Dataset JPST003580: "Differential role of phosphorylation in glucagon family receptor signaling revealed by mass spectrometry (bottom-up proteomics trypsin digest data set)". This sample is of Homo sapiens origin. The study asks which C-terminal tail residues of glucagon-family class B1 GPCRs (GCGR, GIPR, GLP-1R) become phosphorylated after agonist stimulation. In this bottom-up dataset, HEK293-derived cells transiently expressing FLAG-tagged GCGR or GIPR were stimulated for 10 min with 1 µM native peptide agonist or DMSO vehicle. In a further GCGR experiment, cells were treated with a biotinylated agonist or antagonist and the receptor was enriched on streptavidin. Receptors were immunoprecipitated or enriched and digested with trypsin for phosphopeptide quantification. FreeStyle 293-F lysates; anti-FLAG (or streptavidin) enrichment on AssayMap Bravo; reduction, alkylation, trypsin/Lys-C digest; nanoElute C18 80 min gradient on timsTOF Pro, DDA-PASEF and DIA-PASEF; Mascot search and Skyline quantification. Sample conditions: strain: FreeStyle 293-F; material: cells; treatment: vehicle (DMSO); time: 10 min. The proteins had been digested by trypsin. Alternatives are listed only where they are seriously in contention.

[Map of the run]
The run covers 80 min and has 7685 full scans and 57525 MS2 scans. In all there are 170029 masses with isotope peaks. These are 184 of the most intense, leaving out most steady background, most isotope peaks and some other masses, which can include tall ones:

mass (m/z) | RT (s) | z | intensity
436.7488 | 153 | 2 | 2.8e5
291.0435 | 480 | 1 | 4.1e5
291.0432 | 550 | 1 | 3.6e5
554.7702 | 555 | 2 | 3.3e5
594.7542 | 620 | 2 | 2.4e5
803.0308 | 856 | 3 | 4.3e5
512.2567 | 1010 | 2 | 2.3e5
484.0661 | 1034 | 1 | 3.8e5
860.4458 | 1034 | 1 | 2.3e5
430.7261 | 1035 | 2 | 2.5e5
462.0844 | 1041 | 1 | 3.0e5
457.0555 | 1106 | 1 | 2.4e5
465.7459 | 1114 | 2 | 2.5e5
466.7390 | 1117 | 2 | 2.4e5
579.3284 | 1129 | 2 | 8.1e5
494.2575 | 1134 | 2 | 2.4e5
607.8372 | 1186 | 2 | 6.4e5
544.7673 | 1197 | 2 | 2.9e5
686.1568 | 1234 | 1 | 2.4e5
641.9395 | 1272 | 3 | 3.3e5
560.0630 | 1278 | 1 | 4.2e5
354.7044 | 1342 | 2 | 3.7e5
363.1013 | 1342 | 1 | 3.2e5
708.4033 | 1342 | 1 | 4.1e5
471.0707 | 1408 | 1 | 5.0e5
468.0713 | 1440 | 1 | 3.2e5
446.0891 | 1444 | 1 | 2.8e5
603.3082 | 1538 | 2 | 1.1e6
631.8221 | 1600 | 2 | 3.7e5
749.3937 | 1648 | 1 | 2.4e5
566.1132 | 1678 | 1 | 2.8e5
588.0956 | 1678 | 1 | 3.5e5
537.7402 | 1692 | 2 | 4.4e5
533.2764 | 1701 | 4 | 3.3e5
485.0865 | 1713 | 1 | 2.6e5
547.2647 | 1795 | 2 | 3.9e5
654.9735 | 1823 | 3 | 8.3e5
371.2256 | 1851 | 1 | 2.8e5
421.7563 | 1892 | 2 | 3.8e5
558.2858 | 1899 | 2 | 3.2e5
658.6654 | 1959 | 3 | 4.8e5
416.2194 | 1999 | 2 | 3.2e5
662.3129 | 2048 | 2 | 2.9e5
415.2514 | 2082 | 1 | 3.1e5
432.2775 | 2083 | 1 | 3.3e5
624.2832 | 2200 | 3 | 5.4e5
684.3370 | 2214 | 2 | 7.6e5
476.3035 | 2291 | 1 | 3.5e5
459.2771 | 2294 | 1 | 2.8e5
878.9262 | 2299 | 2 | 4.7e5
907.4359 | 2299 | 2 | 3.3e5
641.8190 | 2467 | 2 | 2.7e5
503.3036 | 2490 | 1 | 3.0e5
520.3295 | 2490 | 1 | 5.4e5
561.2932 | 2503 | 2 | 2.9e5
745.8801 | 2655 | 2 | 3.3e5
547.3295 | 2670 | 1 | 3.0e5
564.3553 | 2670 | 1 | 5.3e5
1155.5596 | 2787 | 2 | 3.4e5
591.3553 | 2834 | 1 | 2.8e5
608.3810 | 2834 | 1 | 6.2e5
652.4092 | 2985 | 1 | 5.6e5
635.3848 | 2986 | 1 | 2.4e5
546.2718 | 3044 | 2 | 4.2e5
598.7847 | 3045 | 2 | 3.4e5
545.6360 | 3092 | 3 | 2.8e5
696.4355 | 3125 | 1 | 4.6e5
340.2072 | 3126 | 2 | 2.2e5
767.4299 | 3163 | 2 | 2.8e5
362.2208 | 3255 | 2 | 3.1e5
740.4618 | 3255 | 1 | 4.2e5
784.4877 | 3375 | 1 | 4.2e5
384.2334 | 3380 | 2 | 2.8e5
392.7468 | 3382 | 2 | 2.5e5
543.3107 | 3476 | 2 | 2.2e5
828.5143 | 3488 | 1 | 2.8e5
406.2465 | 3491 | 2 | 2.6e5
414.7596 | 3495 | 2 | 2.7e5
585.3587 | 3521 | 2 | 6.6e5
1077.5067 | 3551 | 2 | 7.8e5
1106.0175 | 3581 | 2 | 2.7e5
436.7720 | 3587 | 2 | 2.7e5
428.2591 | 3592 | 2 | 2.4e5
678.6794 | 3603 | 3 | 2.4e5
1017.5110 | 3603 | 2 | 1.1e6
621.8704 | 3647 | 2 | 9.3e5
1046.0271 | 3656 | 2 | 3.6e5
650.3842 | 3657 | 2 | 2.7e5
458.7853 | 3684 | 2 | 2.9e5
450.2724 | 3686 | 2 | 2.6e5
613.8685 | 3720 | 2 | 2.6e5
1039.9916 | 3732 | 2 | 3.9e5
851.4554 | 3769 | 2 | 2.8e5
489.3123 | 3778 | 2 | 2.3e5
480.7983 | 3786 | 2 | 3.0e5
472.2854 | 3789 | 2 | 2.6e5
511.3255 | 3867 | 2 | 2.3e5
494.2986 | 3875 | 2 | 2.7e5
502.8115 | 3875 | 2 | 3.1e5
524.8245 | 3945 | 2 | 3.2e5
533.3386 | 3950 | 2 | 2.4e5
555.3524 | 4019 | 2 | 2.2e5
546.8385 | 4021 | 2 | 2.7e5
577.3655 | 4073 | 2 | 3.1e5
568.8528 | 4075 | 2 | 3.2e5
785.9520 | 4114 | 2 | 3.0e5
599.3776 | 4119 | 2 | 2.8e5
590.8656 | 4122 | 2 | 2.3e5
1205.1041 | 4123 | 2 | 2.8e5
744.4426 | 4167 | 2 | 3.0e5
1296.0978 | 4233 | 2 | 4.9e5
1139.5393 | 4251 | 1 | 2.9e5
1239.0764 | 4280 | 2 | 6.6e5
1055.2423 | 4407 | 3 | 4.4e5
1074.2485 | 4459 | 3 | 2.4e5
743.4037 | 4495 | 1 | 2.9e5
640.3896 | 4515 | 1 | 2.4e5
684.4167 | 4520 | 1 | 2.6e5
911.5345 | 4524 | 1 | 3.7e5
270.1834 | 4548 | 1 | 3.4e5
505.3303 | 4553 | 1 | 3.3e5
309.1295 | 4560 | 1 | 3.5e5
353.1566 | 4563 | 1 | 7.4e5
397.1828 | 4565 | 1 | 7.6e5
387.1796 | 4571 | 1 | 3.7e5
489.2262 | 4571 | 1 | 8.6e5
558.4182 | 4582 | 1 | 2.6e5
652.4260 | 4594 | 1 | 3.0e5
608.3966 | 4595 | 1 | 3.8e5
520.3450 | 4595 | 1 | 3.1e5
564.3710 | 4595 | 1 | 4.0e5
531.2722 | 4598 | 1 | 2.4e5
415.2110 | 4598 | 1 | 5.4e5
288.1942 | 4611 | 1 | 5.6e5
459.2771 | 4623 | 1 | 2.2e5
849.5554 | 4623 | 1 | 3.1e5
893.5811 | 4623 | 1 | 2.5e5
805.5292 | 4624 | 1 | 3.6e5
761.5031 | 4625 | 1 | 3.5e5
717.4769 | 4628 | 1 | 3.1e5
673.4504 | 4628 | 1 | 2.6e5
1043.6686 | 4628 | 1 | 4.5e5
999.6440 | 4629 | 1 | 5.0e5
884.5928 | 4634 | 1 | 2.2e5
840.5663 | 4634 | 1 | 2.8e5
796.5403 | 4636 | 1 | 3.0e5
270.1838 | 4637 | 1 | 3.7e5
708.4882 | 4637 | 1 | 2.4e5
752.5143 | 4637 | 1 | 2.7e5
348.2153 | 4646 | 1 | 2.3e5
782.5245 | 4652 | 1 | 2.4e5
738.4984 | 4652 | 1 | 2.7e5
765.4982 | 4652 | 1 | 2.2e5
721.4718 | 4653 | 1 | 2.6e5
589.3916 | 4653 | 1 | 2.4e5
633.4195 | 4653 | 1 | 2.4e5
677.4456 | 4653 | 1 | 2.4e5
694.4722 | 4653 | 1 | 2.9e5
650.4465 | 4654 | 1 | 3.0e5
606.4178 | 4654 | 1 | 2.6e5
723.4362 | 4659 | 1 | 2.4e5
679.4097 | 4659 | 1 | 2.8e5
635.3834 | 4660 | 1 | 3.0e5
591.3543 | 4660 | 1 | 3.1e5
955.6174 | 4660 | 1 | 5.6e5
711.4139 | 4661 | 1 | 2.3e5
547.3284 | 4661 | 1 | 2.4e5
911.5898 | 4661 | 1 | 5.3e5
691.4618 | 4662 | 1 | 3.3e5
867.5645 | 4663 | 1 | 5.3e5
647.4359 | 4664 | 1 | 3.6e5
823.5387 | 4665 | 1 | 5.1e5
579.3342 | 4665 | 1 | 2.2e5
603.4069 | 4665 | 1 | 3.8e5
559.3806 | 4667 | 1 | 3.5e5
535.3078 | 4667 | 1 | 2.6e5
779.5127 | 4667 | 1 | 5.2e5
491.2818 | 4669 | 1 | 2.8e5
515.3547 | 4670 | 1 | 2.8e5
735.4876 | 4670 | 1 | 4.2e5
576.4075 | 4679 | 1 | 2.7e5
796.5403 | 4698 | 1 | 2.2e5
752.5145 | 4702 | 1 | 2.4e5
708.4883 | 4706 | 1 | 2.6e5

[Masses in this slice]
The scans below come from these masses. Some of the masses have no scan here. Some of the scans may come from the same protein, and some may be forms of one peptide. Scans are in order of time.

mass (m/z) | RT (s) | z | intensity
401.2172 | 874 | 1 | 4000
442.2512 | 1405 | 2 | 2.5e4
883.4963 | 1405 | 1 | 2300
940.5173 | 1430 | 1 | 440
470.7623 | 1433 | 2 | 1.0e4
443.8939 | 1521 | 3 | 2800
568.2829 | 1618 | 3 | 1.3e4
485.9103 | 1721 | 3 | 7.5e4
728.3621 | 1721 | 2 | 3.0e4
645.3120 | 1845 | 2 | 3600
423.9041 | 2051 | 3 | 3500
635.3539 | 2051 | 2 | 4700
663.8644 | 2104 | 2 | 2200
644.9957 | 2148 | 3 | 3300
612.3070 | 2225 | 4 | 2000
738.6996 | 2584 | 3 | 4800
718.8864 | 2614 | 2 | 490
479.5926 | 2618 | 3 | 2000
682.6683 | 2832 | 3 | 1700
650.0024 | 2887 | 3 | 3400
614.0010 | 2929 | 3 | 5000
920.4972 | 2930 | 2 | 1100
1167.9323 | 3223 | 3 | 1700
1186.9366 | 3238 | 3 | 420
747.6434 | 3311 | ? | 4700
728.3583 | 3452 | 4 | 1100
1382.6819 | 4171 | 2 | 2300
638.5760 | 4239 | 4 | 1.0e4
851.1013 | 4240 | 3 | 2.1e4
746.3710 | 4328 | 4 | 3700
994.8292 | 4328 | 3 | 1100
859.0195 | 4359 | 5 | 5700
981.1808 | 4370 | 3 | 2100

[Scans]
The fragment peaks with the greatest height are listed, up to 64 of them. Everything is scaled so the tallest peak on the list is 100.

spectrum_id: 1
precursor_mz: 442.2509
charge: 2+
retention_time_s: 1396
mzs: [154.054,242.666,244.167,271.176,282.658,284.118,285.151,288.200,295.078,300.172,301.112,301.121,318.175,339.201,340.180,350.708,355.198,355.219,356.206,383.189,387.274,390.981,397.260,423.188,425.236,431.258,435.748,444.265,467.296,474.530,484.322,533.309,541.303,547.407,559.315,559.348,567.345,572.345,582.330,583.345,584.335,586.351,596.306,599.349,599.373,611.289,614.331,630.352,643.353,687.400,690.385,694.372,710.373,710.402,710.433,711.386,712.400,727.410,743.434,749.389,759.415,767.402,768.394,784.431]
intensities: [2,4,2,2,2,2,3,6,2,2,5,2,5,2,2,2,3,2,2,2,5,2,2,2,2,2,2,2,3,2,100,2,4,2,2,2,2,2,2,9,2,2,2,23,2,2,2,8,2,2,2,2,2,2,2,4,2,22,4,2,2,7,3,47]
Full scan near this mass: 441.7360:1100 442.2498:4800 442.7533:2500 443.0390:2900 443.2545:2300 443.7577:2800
Assignments:
- y(2), 288.200
- y(3), 387.274
- y(4), 484.322
- y(4)++, 242.666
- y(5), 599.349
- y(6), 727.410
- y(7), 784.431
- b(3), 285.151
- b(6), 596.306
- y(2)-NH3, 271.176
- y(4)-NH3, 467.296
- y(5)-NH3, 582.330
- y(6)-NH3, 710.373
- y(6)-H2O++, 355.198
- y(7)-NH3, 767.402
- int(GQD), 301.112
- int(DPVL), 425.236
Match: VGQDPVLR (prob. 0.99)

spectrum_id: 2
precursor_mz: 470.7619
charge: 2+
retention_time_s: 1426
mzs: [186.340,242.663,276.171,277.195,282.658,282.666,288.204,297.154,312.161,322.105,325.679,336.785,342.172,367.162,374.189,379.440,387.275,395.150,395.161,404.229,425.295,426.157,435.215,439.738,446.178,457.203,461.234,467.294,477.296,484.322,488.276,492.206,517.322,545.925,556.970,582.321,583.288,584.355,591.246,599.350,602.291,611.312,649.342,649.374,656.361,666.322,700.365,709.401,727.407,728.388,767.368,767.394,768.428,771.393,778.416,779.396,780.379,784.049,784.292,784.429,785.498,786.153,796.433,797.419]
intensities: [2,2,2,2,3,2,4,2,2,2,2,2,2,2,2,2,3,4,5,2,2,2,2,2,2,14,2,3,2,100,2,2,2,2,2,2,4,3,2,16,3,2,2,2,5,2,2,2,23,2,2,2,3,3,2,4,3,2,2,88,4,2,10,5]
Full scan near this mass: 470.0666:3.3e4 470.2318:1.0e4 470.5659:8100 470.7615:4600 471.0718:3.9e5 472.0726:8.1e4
Relative to scan 1, the neutral mass is about 57.02 Da heavier. Shared peaks include that scan's y(2), y(3), y(4), y(4)++, y(5), y(6) and y(7). Moved by the same mass: scan 1's b(3) to 342.172.
Assignments:
- y(2), 288.204
- y(3), 387.275
- y(4), 484.322
- y(4)++, 242.663
- y(5), 599.350
- y(6), 727.407
- y(7), 784.429
- b(3), 342.172
- b(4), 457.203
- y(4)-NH3, 467.294
- y(5)-NH3, 582.321
- y(6)-H2O, 709.401
- y(7)-NH3, 767.394
Match: (cam)-VGQDPVLR (prob. 0.90)

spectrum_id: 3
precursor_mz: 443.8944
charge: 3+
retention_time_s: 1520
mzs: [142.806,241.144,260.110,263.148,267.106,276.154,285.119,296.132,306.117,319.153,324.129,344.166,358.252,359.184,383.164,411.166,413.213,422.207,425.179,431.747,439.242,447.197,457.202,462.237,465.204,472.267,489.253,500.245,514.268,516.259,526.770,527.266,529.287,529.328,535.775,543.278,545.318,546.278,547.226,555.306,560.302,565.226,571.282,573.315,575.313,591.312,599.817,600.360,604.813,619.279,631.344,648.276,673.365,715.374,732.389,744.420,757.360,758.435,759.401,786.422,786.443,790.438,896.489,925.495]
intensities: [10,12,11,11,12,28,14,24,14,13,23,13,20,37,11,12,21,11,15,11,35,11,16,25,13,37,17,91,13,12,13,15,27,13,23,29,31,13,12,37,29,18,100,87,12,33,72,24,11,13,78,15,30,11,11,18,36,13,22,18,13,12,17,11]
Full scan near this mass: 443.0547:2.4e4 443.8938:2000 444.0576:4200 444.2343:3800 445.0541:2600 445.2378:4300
Assignments:
- y(2), 276.154
- y(3), 413.213
- y(4), 500.245
- y(5), 571.282
- y(6), 757.360
- y(10)++, 599.817
- b(3), 359.184
- b(4), 472.267
- b(5), 573.315
- b(6), 759.401
- b(5)-H2O, 555.306
- a(5), 545.318
- int(ASH), 296.132
- int(ASHE), 425.179
Match: MARLTWASHEK (prob. 0.99)

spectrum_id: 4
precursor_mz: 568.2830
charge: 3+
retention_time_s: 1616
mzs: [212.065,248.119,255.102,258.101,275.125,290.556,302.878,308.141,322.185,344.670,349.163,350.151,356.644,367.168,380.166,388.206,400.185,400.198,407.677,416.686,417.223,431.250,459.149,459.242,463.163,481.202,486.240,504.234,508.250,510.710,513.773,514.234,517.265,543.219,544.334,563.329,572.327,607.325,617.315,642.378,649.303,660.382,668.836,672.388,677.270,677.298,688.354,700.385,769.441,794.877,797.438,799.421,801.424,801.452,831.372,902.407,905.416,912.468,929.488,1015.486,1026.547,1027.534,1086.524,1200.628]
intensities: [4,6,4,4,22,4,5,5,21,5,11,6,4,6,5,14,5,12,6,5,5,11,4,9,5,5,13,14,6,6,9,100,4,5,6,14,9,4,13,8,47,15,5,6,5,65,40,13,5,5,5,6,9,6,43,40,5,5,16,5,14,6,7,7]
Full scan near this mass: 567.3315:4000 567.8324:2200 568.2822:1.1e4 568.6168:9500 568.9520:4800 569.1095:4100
Assignments:
- y(4), 517.265
- y(7), 902.407
- y(8), 1015.486
- y(8)++, 508.250
- b(6), 688.354
- b(6)++, 344.670
- b(7), 801.424
- y(3)-H2O, 400.198
Match: ANC(cam)KLTIC(cam)PQVENR (prob. 0.60)

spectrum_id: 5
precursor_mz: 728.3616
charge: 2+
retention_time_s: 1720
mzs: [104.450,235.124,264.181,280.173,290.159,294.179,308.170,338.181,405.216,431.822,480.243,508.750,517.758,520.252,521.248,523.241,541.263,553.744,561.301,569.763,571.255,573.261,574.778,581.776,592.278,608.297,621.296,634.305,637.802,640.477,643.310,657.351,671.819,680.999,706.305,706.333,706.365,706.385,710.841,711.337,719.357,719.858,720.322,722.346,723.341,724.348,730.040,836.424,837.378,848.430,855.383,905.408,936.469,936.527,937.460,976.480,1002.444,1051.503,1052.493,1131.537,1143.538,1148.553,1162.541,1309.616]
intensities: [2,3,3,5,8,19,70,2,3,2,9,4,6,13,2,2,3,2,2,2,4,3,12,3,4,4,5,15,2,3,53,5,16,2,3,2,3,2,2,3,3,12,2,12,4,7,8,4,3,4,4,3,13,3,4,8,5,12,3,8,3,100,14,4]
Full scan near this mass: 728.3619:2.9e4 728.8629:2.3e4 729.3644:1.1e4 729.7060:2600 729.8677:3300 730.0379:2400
Assignments:
- y(2), 294.179
- y(4), 480.243
- y(5), 608.297
- y(6), 722.346
- y(8), 936.469
- y(9), 1051.503
- y(10), 1148.553
- y(10)++, 574.778
- y(11)++, 643.310
- y(12)++, 671.819
- b(3), 308.170
- b(5), 520.252
- b(6), 621.296
- b(8), 848.430
- b(9), 976.480
- b(11), 1162.541
- b(11)++, 581.776
- b(12), 1309.616
- y(3)-H2O, 405.216
- y(10)-NH3, 1131.537
- y(11)-H2O++, 634.305
- b(3)-H2O, 290.159
- b(11)-NH3++, 573.261
- a(3), 280.173
- parent-H2O++, 719.357
- parent-NH3++, 719.858
- int(PDTLN), 541.263
Match: LGHPDTLNQGEFK (prob. 0.99)

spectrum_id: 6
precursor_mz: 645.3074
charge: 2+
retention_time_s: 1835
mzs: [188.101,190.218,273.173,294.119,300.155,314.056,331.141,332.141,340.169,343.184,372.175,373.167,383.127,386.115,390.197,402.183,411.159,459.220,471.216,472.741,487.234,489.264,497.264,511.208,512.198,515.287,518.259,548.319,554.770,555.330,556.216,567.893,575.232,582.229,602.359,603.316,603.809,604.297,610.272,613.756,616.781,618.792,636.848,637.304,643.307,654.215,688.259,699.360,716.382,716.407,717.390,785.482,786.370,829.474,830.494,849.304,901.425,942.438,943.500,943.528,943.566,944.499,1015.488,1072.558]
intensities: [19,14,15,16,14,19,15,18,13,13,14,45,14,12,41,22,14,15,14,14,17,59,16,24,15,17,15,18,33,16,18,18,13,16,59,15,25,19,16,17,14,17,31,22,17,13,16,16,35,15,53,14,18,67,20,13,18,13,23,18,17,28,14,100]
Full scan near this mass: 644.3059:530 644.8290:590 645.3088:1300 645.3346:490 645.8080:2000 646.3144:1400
Assignments:
- y(3), 390.197
- y(4), 489.264
- y(5), 602.359
- y(6), 716.382
- y(7), 829.474
- y(8), 943.528
- y(9), 1072.558
- b(6), 688.259
- y(3)-NH3, 373.167
- y(6)-NH3, 699.360
- b(5)-H2O, 556.216
- int(ENLN), 471.216
Match: GC(cam)ENLNIVQDK (prob. 0.99)

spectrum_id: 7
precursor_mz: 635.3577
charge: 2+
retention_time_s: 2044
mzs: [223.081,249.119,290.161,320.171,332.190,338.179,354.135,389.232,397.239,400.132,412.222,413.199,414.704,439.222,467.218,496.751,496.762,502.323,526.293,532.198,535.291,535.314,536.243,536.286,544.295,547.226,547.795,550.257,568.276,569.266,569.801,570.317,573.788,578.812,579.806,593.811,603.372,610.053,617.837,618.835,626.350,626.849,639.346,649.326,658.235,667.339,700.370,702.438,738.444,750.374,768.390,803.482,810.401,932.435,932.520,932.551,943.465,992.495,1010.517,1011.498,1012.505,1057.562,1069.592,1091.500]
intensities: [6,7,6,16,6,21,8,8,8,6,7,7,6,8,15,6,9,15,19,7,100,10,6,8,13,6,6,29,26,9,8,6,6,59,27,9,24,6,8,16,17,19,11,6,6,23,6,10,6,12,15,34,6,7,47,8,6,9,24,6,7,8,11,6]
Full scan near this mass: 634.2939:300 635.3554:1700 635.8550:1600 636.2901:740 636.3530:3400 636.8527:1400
Assignments:
- y(4), 502.323
- y(5), 603.372
- y(6), 702.438
- y(7), 803.482
- y(8), 932.520
- y(9), 1069.592
- y(9)++, 535.291
- y(10)++, 578.812
- b(3), 338.179
- b(4), 467.218
- b(5), 568.276
- b(6), 667.339
- b(7), 768.390
- b(9), 1010.517
- y(9)-H2O++, 526.293
- y(10)-H2O++, 569.801
- b(3)-H2O, 320.171
- b(5)-H2O, 550.257
- b(6)-H2O, 649.326
- b(7)-H2O, 750.374
- b(9)-H2O, 992.495
- b(9)-H2O++, 496.751
- a(6), 639.346
- parent-H2O++, 626.350
- parent-NH3++, 626.849
Match: LSHETVTIELK (prob. 0.99)

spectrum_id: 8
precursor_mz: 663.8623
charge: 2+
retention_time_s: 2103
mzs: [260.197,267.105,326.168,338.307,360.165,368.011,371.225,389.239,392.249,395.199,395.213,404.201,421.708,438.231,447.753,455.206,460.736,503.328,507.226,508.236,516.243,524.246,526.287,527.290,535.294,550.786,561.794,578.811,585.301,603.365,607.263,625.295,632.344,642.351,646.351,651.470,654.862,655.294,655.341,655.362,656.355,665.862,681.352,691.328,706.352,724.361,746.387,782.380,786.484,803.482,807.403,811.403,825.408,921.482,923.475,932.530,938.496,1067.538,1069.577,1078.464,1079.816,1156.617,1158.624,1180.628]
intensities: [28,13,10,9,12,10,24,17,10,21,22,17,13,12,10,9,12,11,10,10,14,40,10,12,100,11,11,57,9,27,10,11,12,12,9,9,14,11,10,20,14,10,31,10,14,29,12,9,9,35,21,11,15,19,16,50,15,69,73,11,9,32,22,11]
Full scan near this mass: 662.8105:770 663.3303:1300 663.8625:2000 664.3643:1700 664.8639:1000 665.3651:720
Relative to scan 7, this peptide measures about 57.01 Da heavier. The peaks in common include that scan's y(5), y(7), y(8), y(9), y(9)++ and y(10)++. Moved by the same mass: that scan's b(3) to 395.199, b(5) to 625.295, b(6) to 724.361, b(7) to 825.408, b(9) to 1067.538.
Assignments:
- y(2), 260.197
- y(3), 389.239
- y(5), 603.365
- y(7), 803.482
- y(8), 932.530
- y(9), 1069.577
- y(9)++, 535.294
- y(10), 1156.617
- y(10)++, 578.811
- b(3), 395.199
- b(4), 524.246
- b(5), 625.295
- b(6), 724.361
- b(7), 825.408
- b(8), 938.496
- b(9), 1067.538
- b(10), 1180.628
- y(3)-H2O, 371.225
- y(9)-H2O++, 526.287
- b(6)-H2O, 706.352
- b(7)-H2O, 807.403
- b(7)-H2O++, 404.201
- parent-H2O++, 654.862
- parent-NH3++, 655.362
Match: (cam)-LSHETVTIELK (prob. 0.80)

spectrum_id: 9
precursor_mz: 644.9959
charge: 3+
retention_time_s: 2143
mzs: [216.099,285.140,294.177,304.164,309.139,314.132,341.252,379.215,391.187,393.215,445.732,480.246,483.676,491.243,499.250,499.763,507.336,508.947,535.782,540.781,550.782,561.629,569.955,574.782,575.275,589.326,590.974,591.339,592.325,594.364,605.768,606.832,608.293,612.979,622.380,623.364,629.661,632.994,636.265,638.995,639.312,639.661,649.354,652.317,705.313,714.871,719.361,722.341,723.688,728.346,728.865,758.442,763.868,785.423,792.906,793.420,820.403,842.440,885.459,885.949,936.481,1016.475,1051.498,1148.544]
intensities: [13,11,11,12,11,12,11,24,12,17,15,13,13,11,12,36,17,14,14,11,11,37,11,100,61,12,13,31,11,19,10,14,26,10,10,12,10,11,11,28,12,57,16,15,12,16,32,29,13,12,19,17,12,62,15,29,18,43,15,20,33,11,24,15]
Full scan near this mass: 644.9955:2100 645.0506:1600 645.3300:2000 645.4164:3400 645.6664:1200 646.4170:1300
Compared with scan 5, this peptide measures about 477.26 Da heavier. Shared peaks include scan 5's y(2), y(4), y(5), y(6), y(8), y(9), y(10) and y(10)++. Shifted by that mass, divided by the ion's charge: that scan's b(3) to 785.423 (b(7) here), b(11)++ to 820.403 (b(15)++ here).
Assignments:
- y(2), 294.177
- y(4), 480.246
- y(5), 608.293
- y(6), 722.341
- y(8), 936.481
- y(9), 1051.498
- y(10), 1148.544
- y(10)++, 574.782
- y(13)++, 728.346
- y(15)+++, 561.629
- y(16)++, 885.459
- b(5), 591.339
- b(7), 785.423
- b(7)++, 393.215
- b(9)++, 499.250
- b(15)++, 820.403
- y(6)-NH3, 705.313
- y(13)-H2O++, 719.361
- b(10)-H2O++, 540.781
- parent-H2O+++, 638.995
- parent-NH3+++, 639.312
- int(PDT), 314.132
- int(VKL), 341.252
Match: YSVKLGHPDTLNQGEFK (prob. 0.99)

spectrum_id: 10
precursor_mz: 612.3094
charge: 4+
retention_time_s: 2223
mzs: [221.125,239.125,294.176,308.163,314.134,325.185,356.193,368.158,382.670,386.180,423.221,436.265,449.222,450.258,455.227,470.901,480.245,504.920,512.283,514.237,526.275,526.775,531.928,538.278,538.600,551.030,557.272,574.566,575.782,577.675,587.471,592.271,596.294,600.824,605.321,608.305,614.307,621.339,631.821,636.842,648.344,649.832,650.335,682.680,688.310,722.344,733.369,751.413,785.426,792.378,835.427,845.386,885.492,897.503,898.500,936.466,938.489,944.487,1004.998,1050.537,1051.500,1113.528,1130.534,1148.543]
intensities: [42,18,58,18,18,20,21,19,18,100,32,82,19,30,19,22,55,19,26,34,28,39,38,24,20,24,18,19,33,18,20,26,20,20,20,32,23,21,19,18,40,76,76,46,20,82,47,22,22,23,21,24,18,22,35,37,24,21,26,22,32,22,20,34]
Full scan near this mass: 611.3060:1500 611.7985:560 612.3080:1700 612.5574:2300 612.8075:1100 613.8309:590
Against scan 9, this peptide measures about 513.24 Da heavier. The peaks in common include that scan's y(2), y(4), y(5), y(6), y(8), y(9) and y(10). Moved by the same mass, divided by the ion's charge: that scan's b(7)++ to 649.832 (b(11)++ here).
Assignments:
- y(2), 294.176
- y(3), 423.221
- y(4), 480.245
- y(5), 608.305
- y(6), 722.344
- y(7), 835.427
- y(8), 936.466
- y(9), 1051.500
- y(10), 1148.543
- y(19)+++, 733.369
- b(3), 386.180
- b(4), 514.237
- b(6)++, 382.670
- b(11)++, 649.832
- y(10)-H2O, 1130.534
- b(7)-H2O, 845.386
- a(2), 221.125
- int(PDT), 314.134
- int(LNQ), 356.193
- int(KLGH), 436.265
- b(11)++ M+1, 650.335
Match: TFHQYSVKLGHPDTLNQGEFK (prob. 0.99)

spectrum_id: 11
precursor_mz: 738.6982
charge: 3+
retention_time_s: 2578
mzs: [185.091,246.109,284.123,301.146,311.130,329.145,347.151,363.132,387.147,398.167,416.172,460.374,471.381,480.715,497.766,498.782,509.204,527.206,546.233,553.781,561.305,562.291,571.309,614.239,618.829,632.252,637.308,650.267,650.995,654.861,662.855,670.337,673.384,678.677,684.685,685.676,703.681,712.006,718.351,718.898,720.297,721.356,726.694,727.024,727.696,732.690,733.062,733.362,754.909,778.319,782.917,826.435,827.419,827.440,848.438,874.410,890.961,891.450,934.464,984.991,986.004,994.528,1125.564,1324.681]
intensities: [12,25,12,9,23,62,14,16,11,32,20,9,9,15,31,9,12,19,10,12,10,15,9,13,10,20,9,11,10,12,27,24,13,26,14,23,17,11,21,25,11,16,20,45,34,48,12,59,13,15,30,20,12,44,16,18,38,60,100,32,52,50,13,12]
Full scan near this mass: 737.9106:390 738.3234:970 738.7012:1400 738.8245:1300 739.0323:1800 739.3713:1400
Assignments:
- y(6), 673.384
- y(9), 994.528
- y(9)++, 497.766
- y(10)++, 562.291
- y(11)++, 618.829
- y(13)++, 718.898
- y(15)++, 782.917
- y(16)++, 826.435
- y(17)++, 890.961
- y(18)++, 934.464
- y(19)++, 984.991
- b(3), 246.109
- b(4), 347.151
- b(7), 650.267
- b(9), 778.319
- y(10)-NH3++, 553.781
- b(4)-H2O, 329.145
- b(5)-H2O, 416.172
- b(7)-H2O, 632.252
- parent-H2O+++, 732.690
- int(PS), 185.091
Match: SGTTSESGALSLEPSHIGDLQK (prob. 0.90)

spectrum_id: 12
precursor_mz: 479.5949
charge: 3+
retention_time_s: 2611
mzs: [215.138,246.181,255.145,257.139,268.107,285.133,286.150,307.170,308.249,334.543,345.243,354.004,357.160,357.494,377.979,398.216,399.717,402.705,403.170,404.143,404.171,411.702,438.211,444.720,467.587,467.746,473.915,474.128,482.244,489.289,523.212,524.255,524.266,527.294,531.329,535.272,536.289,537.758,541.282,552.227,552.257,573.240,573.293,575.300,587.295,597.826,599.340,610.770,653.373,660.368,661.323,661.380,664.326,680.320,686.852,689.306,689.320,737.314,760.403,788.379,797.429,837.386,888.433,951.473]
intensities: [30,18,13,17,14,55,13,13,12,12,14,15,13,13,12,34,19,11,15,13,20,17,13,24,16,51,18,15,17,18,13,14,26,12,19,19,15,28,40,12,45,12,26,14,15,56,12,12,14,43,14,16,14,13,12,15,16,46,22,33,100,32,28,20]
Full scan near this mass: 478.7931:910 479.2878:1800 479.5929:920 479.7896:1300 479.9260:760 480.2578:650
Assignments:
- y(2), 246.181
- y(4), 531.329
- y(5), 660.368
- y(6), 797.429
- y(7)++, 467.746
- y(8)++, 541.282
- y(9)++, 597.826
- b(7)-H2O, 888.433
- b(7)-H2O++, 444.720
- b(8)-H2O++, 537.758
- b(9)-H2O++, 587.295
- a(2), 215.138
- parent-NH3+++, 473.915
- int(LFH), 398.216
- int(HEWV), 552.257
Match: ELLFHHEWVVK (prob. 0.99)

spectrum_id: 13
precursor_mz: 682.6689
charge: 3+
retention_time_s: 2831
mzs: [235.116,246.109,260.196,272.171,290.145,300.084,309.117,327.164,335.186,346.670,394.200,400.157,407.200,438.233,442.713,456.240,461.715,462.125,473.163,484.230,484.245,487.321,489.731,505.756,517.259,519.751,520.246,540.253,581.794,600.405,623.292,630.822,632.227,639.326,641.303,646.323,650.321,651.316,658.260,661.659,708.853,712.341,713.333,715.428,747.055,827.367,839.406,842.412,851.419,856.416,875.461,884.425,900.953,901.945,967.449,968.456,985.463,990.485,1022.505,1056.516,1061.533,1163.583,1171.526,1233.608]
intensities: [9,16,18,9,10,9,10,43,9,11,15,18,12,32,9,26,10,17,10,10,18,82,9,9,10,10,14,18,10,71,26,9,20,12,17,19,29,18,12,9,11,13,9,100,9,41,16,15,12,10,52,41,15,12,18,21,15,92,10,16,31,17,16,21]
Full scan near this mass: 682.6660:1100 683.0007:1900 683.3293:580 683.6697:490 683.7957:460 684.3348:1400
Assignments:
- y(2), 260.196
- y(5), 487.321
- y(6), 600.405
- y(7), 715.428
- y(8), 875.461
- y(8)++, 438.233
- y(9), 990.485
- y(10), 1061.533
- y(11)++, 581.794
- y(12), 1233.608
- y(16)++, 851.419
- y(17)++, 900.953
- b(2), 246.109
- b(5)++, 290.145
- b(6), 650.321
- b(7)++, 407.200
- b(8), 884.425
- b(8)++, 442.713
- b(9), 985.463
- b(10), 1056.516
- b(11), 1171.526
- y(16)-H2O++, 842.412
- b(3)-H2O, 327.164
- b(9)-H2O, 967.449
- b(9)-H2O++, 484.230
- b(10)-H2O++, 519.751
- int(PH), 235.116
- int(ADC(cam)D), 462.125
- int(PHAYA), 540.253
- int(PHAYAT), 641.303
- b(9)-H2O M+1, 968.456
Match: (cam)-STVPHAYATADC(cam)DLGAVLK (prob. 0.40)

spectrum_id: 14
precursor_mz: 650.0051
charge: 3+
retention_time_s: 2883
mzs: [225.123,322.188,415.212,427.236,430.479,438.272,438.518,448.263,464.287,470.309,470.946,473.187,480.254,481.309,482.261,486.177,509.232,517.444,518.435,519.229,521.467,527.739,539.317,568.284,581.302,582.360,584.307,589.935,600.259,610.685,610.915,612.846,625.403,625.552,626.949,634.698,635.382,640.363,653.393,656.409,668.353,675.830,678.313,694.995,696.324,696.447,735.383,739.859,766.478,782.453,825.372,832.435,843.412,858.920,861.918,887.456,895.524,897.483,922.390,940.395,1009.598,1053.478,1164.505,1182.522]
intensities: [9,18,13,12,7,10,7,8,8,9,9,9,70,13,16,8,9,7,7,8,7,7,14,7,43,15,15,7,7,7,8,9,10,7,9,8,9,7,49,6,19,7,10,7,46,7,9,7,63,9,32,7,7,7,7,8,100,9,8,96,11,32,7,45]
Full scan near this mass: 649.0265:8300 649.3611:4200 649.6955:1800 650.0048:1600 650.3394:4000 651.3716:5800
Assignments:
- y(2), 322.188
- y(4), 480.254
- y(5), 581.302
- y(6), 696.324
- y(7), 825.372
- y(8), 940.395
- y(9), 1053.478
- y(10), 1182.522
- b(5), 481.309
- b(6), 582.360
- b(7), 653.393
- b(8), 766.478
- b(9), 895.524
- b(9)++, 448.263
- b(17)++, 887.456
- y(6)-H2O, 678.313
- y(8)-H2O, 922.390
- y(10)-H2O, 1164.505
- b(5)-NH3, 464.287
- b(7)-H2O, 635.382
- b(13)-NH3++, 675.830
- a(7), 625.403
- int(LDED), 473.187
- int(PGVTAI), 539.317
Match: KVPGVTAIELDEDTGTFR (prob. 0.99)

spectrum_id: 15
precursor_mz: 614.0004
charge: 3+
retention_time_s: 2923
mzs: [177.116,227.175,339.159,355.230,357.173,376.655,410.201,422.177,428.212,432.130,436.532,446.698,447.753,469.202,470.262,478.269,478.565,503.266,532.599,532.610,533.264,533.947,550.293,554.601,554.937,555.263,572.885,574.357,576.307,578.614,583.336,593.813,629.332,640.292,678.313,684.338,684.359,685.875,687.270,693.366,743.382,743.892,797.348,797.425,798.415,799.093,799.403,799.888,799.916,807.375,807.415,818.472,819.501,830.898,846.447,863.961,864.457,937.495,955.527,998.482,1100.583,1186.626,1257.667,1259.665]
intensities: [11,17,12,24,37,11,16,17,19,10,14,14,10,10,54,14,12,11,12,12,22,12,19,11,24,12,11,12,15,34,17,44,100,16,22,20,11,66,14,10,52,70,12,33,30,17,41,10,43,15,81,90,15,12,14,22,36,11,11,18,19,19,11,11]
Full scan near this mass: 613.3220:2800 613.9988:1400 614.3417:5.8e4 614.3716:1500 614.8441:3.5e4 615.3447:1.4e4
Assignments:
- y(5), 574.357
- y(7), 818.472
- y(8), 955.527
- y(8)++, 478.269
- y(10)++, 550.293
- y(11), 1186.626
- y(11)++, 593.813
- y(12), 1257.667
- y(12)++, 629.332
- y(13)++, 685.875
- y(14)++, 743.382
- y(15)++, 807.415
- y(16)++, 863.961
- y(16)+++, 576.307
- b(2), 227.175
- b(3), 355.230
- b(4), 470.262
- b(5), 583.336
- y(15)-H2O++, 798.415
- int(QDIA), 428.212
- y(16)++ M+1, 864.457
Match: ILQDIASGSHPFSQVLK (prob. 0.99)

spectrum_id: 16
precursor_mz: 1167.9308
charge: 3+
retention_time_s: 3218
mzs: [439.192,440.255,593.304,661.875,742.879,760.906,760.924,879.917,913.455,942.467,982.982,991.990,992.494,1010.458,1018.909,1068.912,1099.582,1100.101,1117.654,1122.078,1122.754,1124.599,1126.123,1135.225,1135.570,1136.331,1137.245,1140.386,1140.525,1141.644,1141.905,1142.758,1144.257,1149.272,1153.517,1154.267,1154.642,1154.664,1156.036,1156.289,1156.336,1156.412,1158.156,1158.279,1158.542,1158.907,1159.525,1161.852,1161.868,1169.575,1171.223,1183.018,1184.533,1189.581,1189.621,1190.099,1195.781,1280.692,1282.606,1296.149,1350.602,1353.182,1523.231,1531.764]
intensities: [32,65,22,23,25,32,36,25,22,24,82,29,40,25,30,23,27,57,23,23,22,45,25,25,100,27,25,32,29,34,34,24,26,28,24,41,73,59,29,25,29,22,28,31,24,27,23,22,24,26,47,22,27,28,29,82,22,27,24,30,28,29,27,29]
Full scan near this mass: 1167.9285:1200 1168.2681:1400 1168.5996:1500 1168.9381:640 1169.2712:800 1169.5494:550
Assignments:
- y(4), 440.255
- y(11), 1124.599
- y(22)++, 1099.582
- b(19)++, 942.467
- b(20)++, 991.990
- b(24)++, 1189.621
- b(31)++, 1531.764
- y(23)-H2O++, 1126.123
- b(20)-H2O++, 982.982
- b(31)-NH3++, 1523.231
- b(20)++ M+1, 992.494
Match: VSGEEELHTGPPAPQGPLSVPQGLPTQSLASPPAR (prob. 0.60)

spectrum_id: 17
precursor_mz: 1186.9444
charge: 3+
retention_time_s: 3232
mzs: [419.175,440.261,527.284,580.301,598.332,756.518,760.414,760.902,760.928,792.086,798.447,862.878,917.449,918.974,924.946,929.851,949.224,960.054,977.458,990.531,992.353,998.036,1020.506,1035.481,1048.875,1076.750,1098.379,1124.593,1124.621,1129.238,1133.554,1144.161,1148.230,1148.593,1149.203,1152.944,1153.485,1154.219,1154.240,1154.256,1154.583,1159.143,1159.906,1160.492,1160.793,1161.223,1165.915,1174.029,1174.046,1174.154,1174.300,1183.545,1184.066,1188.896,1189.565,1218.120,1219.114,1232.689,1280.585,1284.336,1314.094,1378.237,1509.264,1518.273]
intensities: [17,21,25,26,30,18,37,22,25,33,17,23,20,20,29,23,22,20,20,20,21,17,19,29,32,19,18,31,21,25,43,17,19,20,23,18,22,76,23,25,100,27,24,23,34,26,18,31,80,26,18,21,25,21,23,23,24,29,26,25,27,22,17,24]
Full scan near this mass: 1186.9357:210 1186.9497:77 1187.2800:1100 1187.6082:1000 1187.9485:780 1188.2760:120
Assignments: none made
Match: unassigned

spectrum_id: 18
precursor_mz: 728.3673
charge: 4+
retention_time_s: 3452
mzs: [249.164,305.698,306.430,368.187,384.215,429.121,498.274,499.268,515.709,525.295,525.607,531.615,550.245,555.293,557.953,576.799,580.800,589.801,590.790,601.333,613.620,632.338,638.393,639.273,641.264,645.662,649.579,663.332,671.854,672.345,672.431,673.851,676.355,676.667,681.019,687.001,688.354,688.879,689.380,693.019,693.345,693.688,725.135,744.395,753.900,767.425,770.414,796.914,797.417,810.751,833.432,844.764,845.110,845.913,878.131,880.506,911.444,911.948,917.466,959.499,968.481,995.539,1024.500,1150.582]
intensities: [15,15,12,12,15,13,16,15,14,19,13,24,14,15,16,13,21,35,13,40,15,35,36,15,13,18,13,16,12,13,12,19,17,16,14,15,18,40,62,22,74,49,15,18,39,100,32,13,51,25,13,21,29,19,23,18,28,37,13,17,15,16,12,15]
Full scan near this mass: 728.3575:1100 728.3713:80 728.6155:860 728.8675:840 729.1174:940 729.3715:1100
Assignments: none made
Match: unknown

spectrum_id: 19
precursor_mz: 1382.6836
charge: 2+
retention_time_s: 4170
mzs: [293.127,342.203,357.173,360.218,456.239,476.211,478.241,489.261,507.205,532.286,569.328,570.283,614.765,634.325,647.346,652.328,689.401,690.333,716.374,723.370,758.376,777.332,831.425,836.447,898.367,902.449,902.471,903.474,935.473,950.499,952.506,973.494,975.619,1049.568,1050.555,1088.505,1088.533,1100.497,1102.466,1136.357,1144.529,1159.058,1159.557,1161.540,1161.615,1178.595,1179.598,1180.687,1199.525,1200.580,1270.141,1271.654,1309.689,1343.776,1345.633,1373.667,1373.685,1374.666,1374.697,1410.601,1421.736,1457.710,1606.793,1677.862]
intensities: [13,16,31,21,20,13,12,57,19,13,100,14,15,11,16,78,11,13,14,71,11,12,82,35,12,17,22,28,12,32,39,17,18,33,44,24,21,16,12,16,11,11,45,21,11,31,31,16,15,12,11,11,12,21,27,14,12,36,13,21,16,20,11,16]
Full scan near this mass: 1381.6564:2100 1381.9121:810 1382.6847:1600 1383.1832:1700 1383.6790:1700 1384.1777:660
Assignments:
- y(3), 360.218
- y(4), 489.261
- y(5), 652.328
- y(6), 723.370
- y(7), 836.447
- y(8), 950.499
- y(9), 1049.568
- y(10), 1178.595
- b(3), 357.173
- b(4), 456.239
- b(5), 569.328
- b(7), 831.425
- b(8), 902.471
- b(9), 973.494
- b(10), 1088.533
- b(11), 1159.557
- b(14), 1457.710
- y(5)-H2O, 634.325
- parent-H2O++, 1373.685
- int(EVL), 342.203
- y(10) M+1, 1179.598
Match: (cam)-VAEVLFDAADANAIEEVNLAYENVK (prob. 0.75)

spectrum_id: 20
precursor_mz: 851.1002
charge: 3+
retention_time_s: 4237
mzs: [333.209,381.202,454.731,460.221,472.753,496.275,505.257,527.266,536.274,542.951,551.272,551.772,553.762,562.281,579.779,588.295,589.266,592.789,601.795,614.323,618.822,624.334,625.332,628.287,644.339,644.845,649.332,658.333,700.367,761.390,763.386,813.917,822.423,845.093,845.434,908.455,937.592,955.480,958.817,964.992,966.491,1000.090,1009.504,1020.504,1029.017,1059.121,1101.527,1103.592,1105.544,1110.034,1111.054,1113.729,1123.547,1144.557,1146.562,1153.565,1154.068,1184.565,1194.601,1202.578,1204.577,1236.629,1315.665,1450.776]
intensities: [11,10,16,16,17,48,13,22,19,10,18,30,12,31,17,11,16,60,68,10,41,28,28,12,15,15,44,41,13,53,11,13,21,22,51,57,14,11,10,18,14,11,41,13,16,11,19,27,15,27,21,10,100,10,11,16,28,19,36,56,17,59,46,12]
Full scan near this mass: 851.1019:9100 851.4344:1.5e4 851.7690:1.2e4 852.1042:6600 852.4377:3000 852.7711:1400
Assignments:
- y(3), 333.209
- y(4), 496.275
- y(5), 624.334
- y(6), 761.390
- y(6)++, 381.202
- y(7), 908.455
- y(7)++, 454.731
- y(8), 1009.504
- y(8)++, 505.257
- y(9), 1123.547
- y(9)++, 562.281
- y(10), 1236.629
- y(10)++, 618.822
- y(12), 1450.776
- b(4), 460.221
- b(5), 589.266
- b(9), 1101.527
- b(9)++, 551.272
- b(10), 1202.578
- b(10)++, 601.795
- b(11), 1315.665
- b(11)++, 658.333
- b(14)++, 822.423
- b(18)++, 1110.034
- b(19)++, 1153.565
- y(9)-H2O, 1105.544
- y(9)-NH3++, 553.762
- b(8)-NH3, 955.480
- b(10)-H2O, 1184.565
- b(10)-H2O++, 592.789
- b(11)-H2O++, 649.332
- b(13)-NH3++, 763.386
- b(14)-NH3++, 813.917
- b(19)-H2O++, 1144.557
- b(20)-NH3++, 1194.601
- parent-H2O+++, 845.093
- parent-NH3+++, 845.434
- b(19)++ M+1, 1154.068
Match: MSQLERNIETIINTFHQYSVK (prob. 0.99)

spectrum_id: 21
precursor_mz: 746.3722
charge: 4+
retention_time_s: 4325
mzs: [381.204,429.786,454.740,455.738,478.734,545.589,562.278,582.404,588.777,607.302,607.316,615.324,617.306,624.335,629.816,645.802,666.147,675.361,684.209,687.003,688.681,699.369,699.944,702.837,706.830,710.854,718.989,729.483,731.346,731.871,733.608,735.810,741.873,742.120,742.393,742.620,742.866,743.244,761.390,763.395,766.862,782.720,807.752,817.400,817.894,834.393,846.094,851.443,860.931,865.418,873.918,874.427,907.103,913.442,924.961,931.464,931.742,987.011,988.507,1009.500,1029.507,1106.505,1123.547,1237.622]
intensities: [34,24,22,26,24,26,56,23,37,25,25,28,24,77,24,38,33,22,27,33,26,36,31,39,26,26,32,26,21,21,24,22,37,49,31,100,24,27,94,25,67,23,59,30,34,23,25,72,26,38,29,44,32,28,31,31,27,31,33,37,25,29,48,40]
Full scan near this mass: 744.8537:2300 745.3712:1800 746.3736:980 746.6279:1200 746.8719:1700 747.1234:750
Relative to scan 20, this peptide measures about 431.18 Da heavier. Recurring here: that scan's y(5), y(6), y(6)++, y(7)++, y(8), y(9) and y(9)++. Moved by the same mass, divided by the ion's charge: scan 20's b(9)++ to 766.862 (b(12)++ here), b(10)++ to 817.400 (b(13)++ here), b(11)++ to 873.918 (b(14)++ here).
Assignments:
- y(5), 624.335
- y(6), 761.390
- y(6)++, 381.204
- y(7)++, 454.740
- y(8), 1009.500
- y(9), 1123.547
- y(9)++, 562.278
- y(11)++, 675.361
- b(9)++, 588.777
- b(10)++, 645.802
- b(12)++, 766.862
- b(13)++, 817.400
- b(14)++, 873.918
- y(5)-NH3, 607.302
- y(9)-NH3, 1106.505
- b(14)-NH3++, 865.418
- b(17)-NH3++, 1029.507
- parent-H2O++++, 741.873
- parent-NH3++++, 742.120
- b(13)++ M+1, 817.894
- b(14)++ M+1, 874.427
Match: (ac)-TC(cam)KMSQLERNIETIINTFHQYSVK (prob. 0.90)

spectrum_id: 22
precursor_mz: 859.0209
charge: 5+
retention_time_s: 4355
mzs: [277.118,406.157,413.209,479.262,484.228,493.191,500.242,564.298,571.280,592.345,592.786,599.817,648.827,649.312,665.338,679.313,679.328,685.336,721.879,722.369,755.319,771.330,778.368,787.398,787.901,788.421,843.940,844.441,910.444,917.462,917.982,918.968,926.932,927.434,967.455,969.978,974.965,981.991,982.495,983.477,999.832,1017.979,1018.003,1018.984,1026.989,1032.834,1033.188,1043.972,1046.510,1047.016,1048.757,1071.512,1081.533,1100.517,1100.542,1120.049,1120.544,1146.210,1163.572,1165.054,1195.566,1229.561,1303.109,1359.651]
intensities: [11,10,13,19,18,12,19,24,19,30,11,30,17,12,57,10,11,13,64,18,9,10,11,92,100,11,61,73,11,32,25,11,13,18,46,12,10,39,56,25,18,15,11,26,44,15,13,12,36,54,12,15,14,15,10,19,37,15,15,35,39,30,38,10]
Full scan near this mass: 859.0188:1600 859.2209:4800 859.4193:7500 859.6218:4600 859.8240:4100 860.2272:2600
Compared with scan 3, the neutral mass is about 2961.41 Da heavier. Recurring here: scan 3's y(3), y(4), y(5) and y(10)++.
Assignments:
- y(3), 413.209
- y(4), 500.242
- y(5), 571.280
- y(9)++, 564.298
- y(10)++, 599.817
- y(11)++, 665.338
- y(12)++, 721.879
- y(13)++, 787.398
- y(14)++, 843.940
- y(15)++, 917.462
- y(16)++, 981.991
- y(17)++, 1046.510
- y(18)++, 1120.049
- y(19)++, 1163.572
- y(26)+++, 1032.834
- b(4), 479.262
- b(5), 592.345
- b(8), 967.455
- b(8)++, 484.228
- b(10), 1195.566
- b(16)++, 926.932
- b(17)++, 983.477
- b(18)++, 1026.989
- b(19)++, 1100.542
- b(20)++, 1165.054
- b(21)++, 1229.561
- b(22)++, 1303.109
- b(23)++, 1359.651
- b(17)-NH3++, 974.965
- b(18)-H2O++, 1018.003
- int(FE), 277.118
- int(FEE), 406.157
- int(SFEE), 493.191
- y(13)++ M+1, 787.901
- y(14)++ M+1, 844.441
- b(16)++ M+1, 927.434
- y(16)++ M+1, 982.495
- y(17)++ M+1, 1047.016
- y(18)++ M+1, 1120.544
Match: VIEHIMEDLDTNADKQLSFEEFIMLMARLTWASHEK (prob. 0.99)

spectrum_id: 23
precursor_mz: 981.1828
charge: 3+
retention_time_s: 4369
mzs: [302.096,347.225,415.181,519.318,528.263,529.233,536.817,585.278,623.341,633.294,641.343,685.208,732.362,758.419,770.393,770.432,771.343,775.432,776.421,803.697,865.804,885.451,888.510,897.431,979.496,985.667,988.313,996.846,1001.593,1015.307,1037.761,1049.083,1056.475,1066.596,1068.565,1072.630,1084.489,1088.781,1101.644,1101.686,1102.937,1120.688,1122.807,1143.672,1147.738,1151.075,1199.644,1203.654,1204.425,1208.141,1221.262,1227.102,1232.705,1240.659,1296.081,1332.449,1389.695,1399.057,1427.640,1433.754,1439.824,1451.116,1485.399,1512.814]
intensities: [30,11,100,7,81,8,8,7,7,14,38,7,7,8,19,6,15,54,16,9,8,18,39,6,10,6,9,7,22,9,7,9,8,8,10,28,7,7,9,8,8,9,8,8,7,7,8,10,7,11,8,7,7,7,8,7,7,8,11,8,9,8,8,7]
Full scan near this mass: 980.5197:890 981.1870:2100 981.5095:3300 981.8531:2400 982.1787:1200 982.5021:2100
Assignments:
- y(3), 347.225
- y(5), 519.318
- y(7), 775.432
- y(8), 888.510
- y(9), 1001.593
- y(10), 1072.630
- y(10)++, 536.817
- y(11), 1143.672
- y(22)++, 1151.075
- b(2), 302.096
- b(3), 415.181
- b(4), 528.263
- b(5), 641.343
- b(6), 770.393
- b(9), 1056.475
- y(15)-H2O, 1512.814
- b(5)-H2O, 623.341
Match: (cam)-DELILEGNDIELVSNSAALIQQATTVK (prob. 0.75)

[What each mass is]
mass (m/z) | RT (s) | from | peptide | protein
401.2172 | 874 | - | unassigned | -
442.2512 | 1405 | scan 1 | VGQDPVLR | SSBP1
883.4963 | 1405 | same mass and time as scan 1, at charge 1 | VGQDPVLR | SSBP1
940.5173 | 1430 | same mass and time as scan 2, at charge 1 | (cam)-VGQDPVLR | SSBP1
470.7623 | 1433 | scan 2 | (cam)-VGQDPVLR | SSBP1
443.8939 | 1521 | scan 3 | MARLTWASHEK | S100A9
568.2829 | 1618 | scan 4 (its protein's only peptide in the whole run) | ANC(cam)KLTIC(cam)PQVENR (uncertain) | PADI1, if the peptide is right (rests on one peptide)
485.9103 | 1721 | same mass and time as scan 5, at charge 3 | LGHPDTLNQGEFK | S100A9
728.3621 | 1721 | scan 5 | LGHPDTLNQGEFK | S100A9
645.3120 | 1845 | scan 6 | GC(cam)ENLNIVQDK | NUFIP2
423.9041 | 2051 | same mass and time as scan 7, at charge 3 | LSHETVTIELK | SNRPD1
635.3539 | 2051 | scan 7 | LSHETVTIELK | SNRPD1
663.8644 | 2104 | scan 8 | (cam)-LSHETVTIELK (uncertain) | SNRPD1, if the peptide is right
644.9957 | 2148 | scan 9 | YSVKLGHPDTLNQGEFK | S100A9
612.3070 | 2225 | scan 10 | TFHQYSVKLGHPDTLNQGEFK | S100A9
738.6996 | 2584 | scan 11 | SGTTSESGALSLEPSHIGDLQK | NUFIP2
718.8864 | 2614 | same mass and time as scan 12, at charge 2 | ELLFHHEWVVK | TNPO1
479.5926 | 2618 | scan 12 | ELLFHHEWVVK | TNPO1
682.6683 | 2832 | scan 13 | (cam)-STVPHAYATADC(cam)DLGAVLK (only a guess) | PDHX, if the peptide is right
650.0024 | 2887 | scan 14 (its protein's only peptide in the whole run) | KVPGVTAIELDEDTGTFR | FXR1 (rests on one peptide)
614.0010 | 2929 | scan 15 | ILQDIASGSHPFSQVLK | NDUFS1
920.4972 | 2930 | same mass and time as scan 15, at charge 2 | ILQDIASGSHPFSQVLK | NDUFS1
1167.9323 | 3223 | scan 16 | VSGEEELHTGPPAPQGPLSVPQGLPTQSLASPPAR (uncertain) | PPP6R1, if the peptide is right
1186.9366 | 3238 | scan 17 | unassigned | -
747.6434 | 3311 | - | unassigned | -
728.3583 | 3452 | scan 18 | unassigned | -
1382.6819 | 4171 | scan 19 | (cam)-VAEVLFDAADANAIEEVNLAYENVK (uncertain) | DYNC1H1, if the peptide is right
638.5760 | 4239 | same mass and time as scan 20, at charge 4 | MSQLERNIETIINTFHQYSVK | S100A9
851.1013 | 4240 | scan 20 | MSQLERNIETIINTFHQYSVK | S100A9
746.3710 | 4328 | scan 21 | (ac)-TC(cam)KMSQLERNIETIINTFHQYSVK | S100A9
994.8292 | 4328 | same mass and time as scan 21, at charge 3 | (ac)-TC(cam)KMSQLERNIETIINTFHQYSVK | S100A9
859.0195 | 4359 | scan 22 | VIEHIMEDLDTNADKQLSFEEFIMLMARLTWASHEK | S100A9
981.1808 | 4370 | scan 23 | (cam)-DELILEGNDIELVSNSAALIQQATTVK (uncertain) | RPL9, if the peptide is right

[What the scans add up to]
- Scans 3, 5, 9, 10, 20, 21 and 22: 7 peptides of Protein S100-A9 (S100A9, P06702). These scans cover residues 2-38 and 58-93 of its 114 residues.
- Scans 6 and 11: 2 peptides of FMR1-interacting protein NUFIP2 (NUFIP2, Q7Z417). These scans cover residues 233-243 and 582-603 of its 695 residues.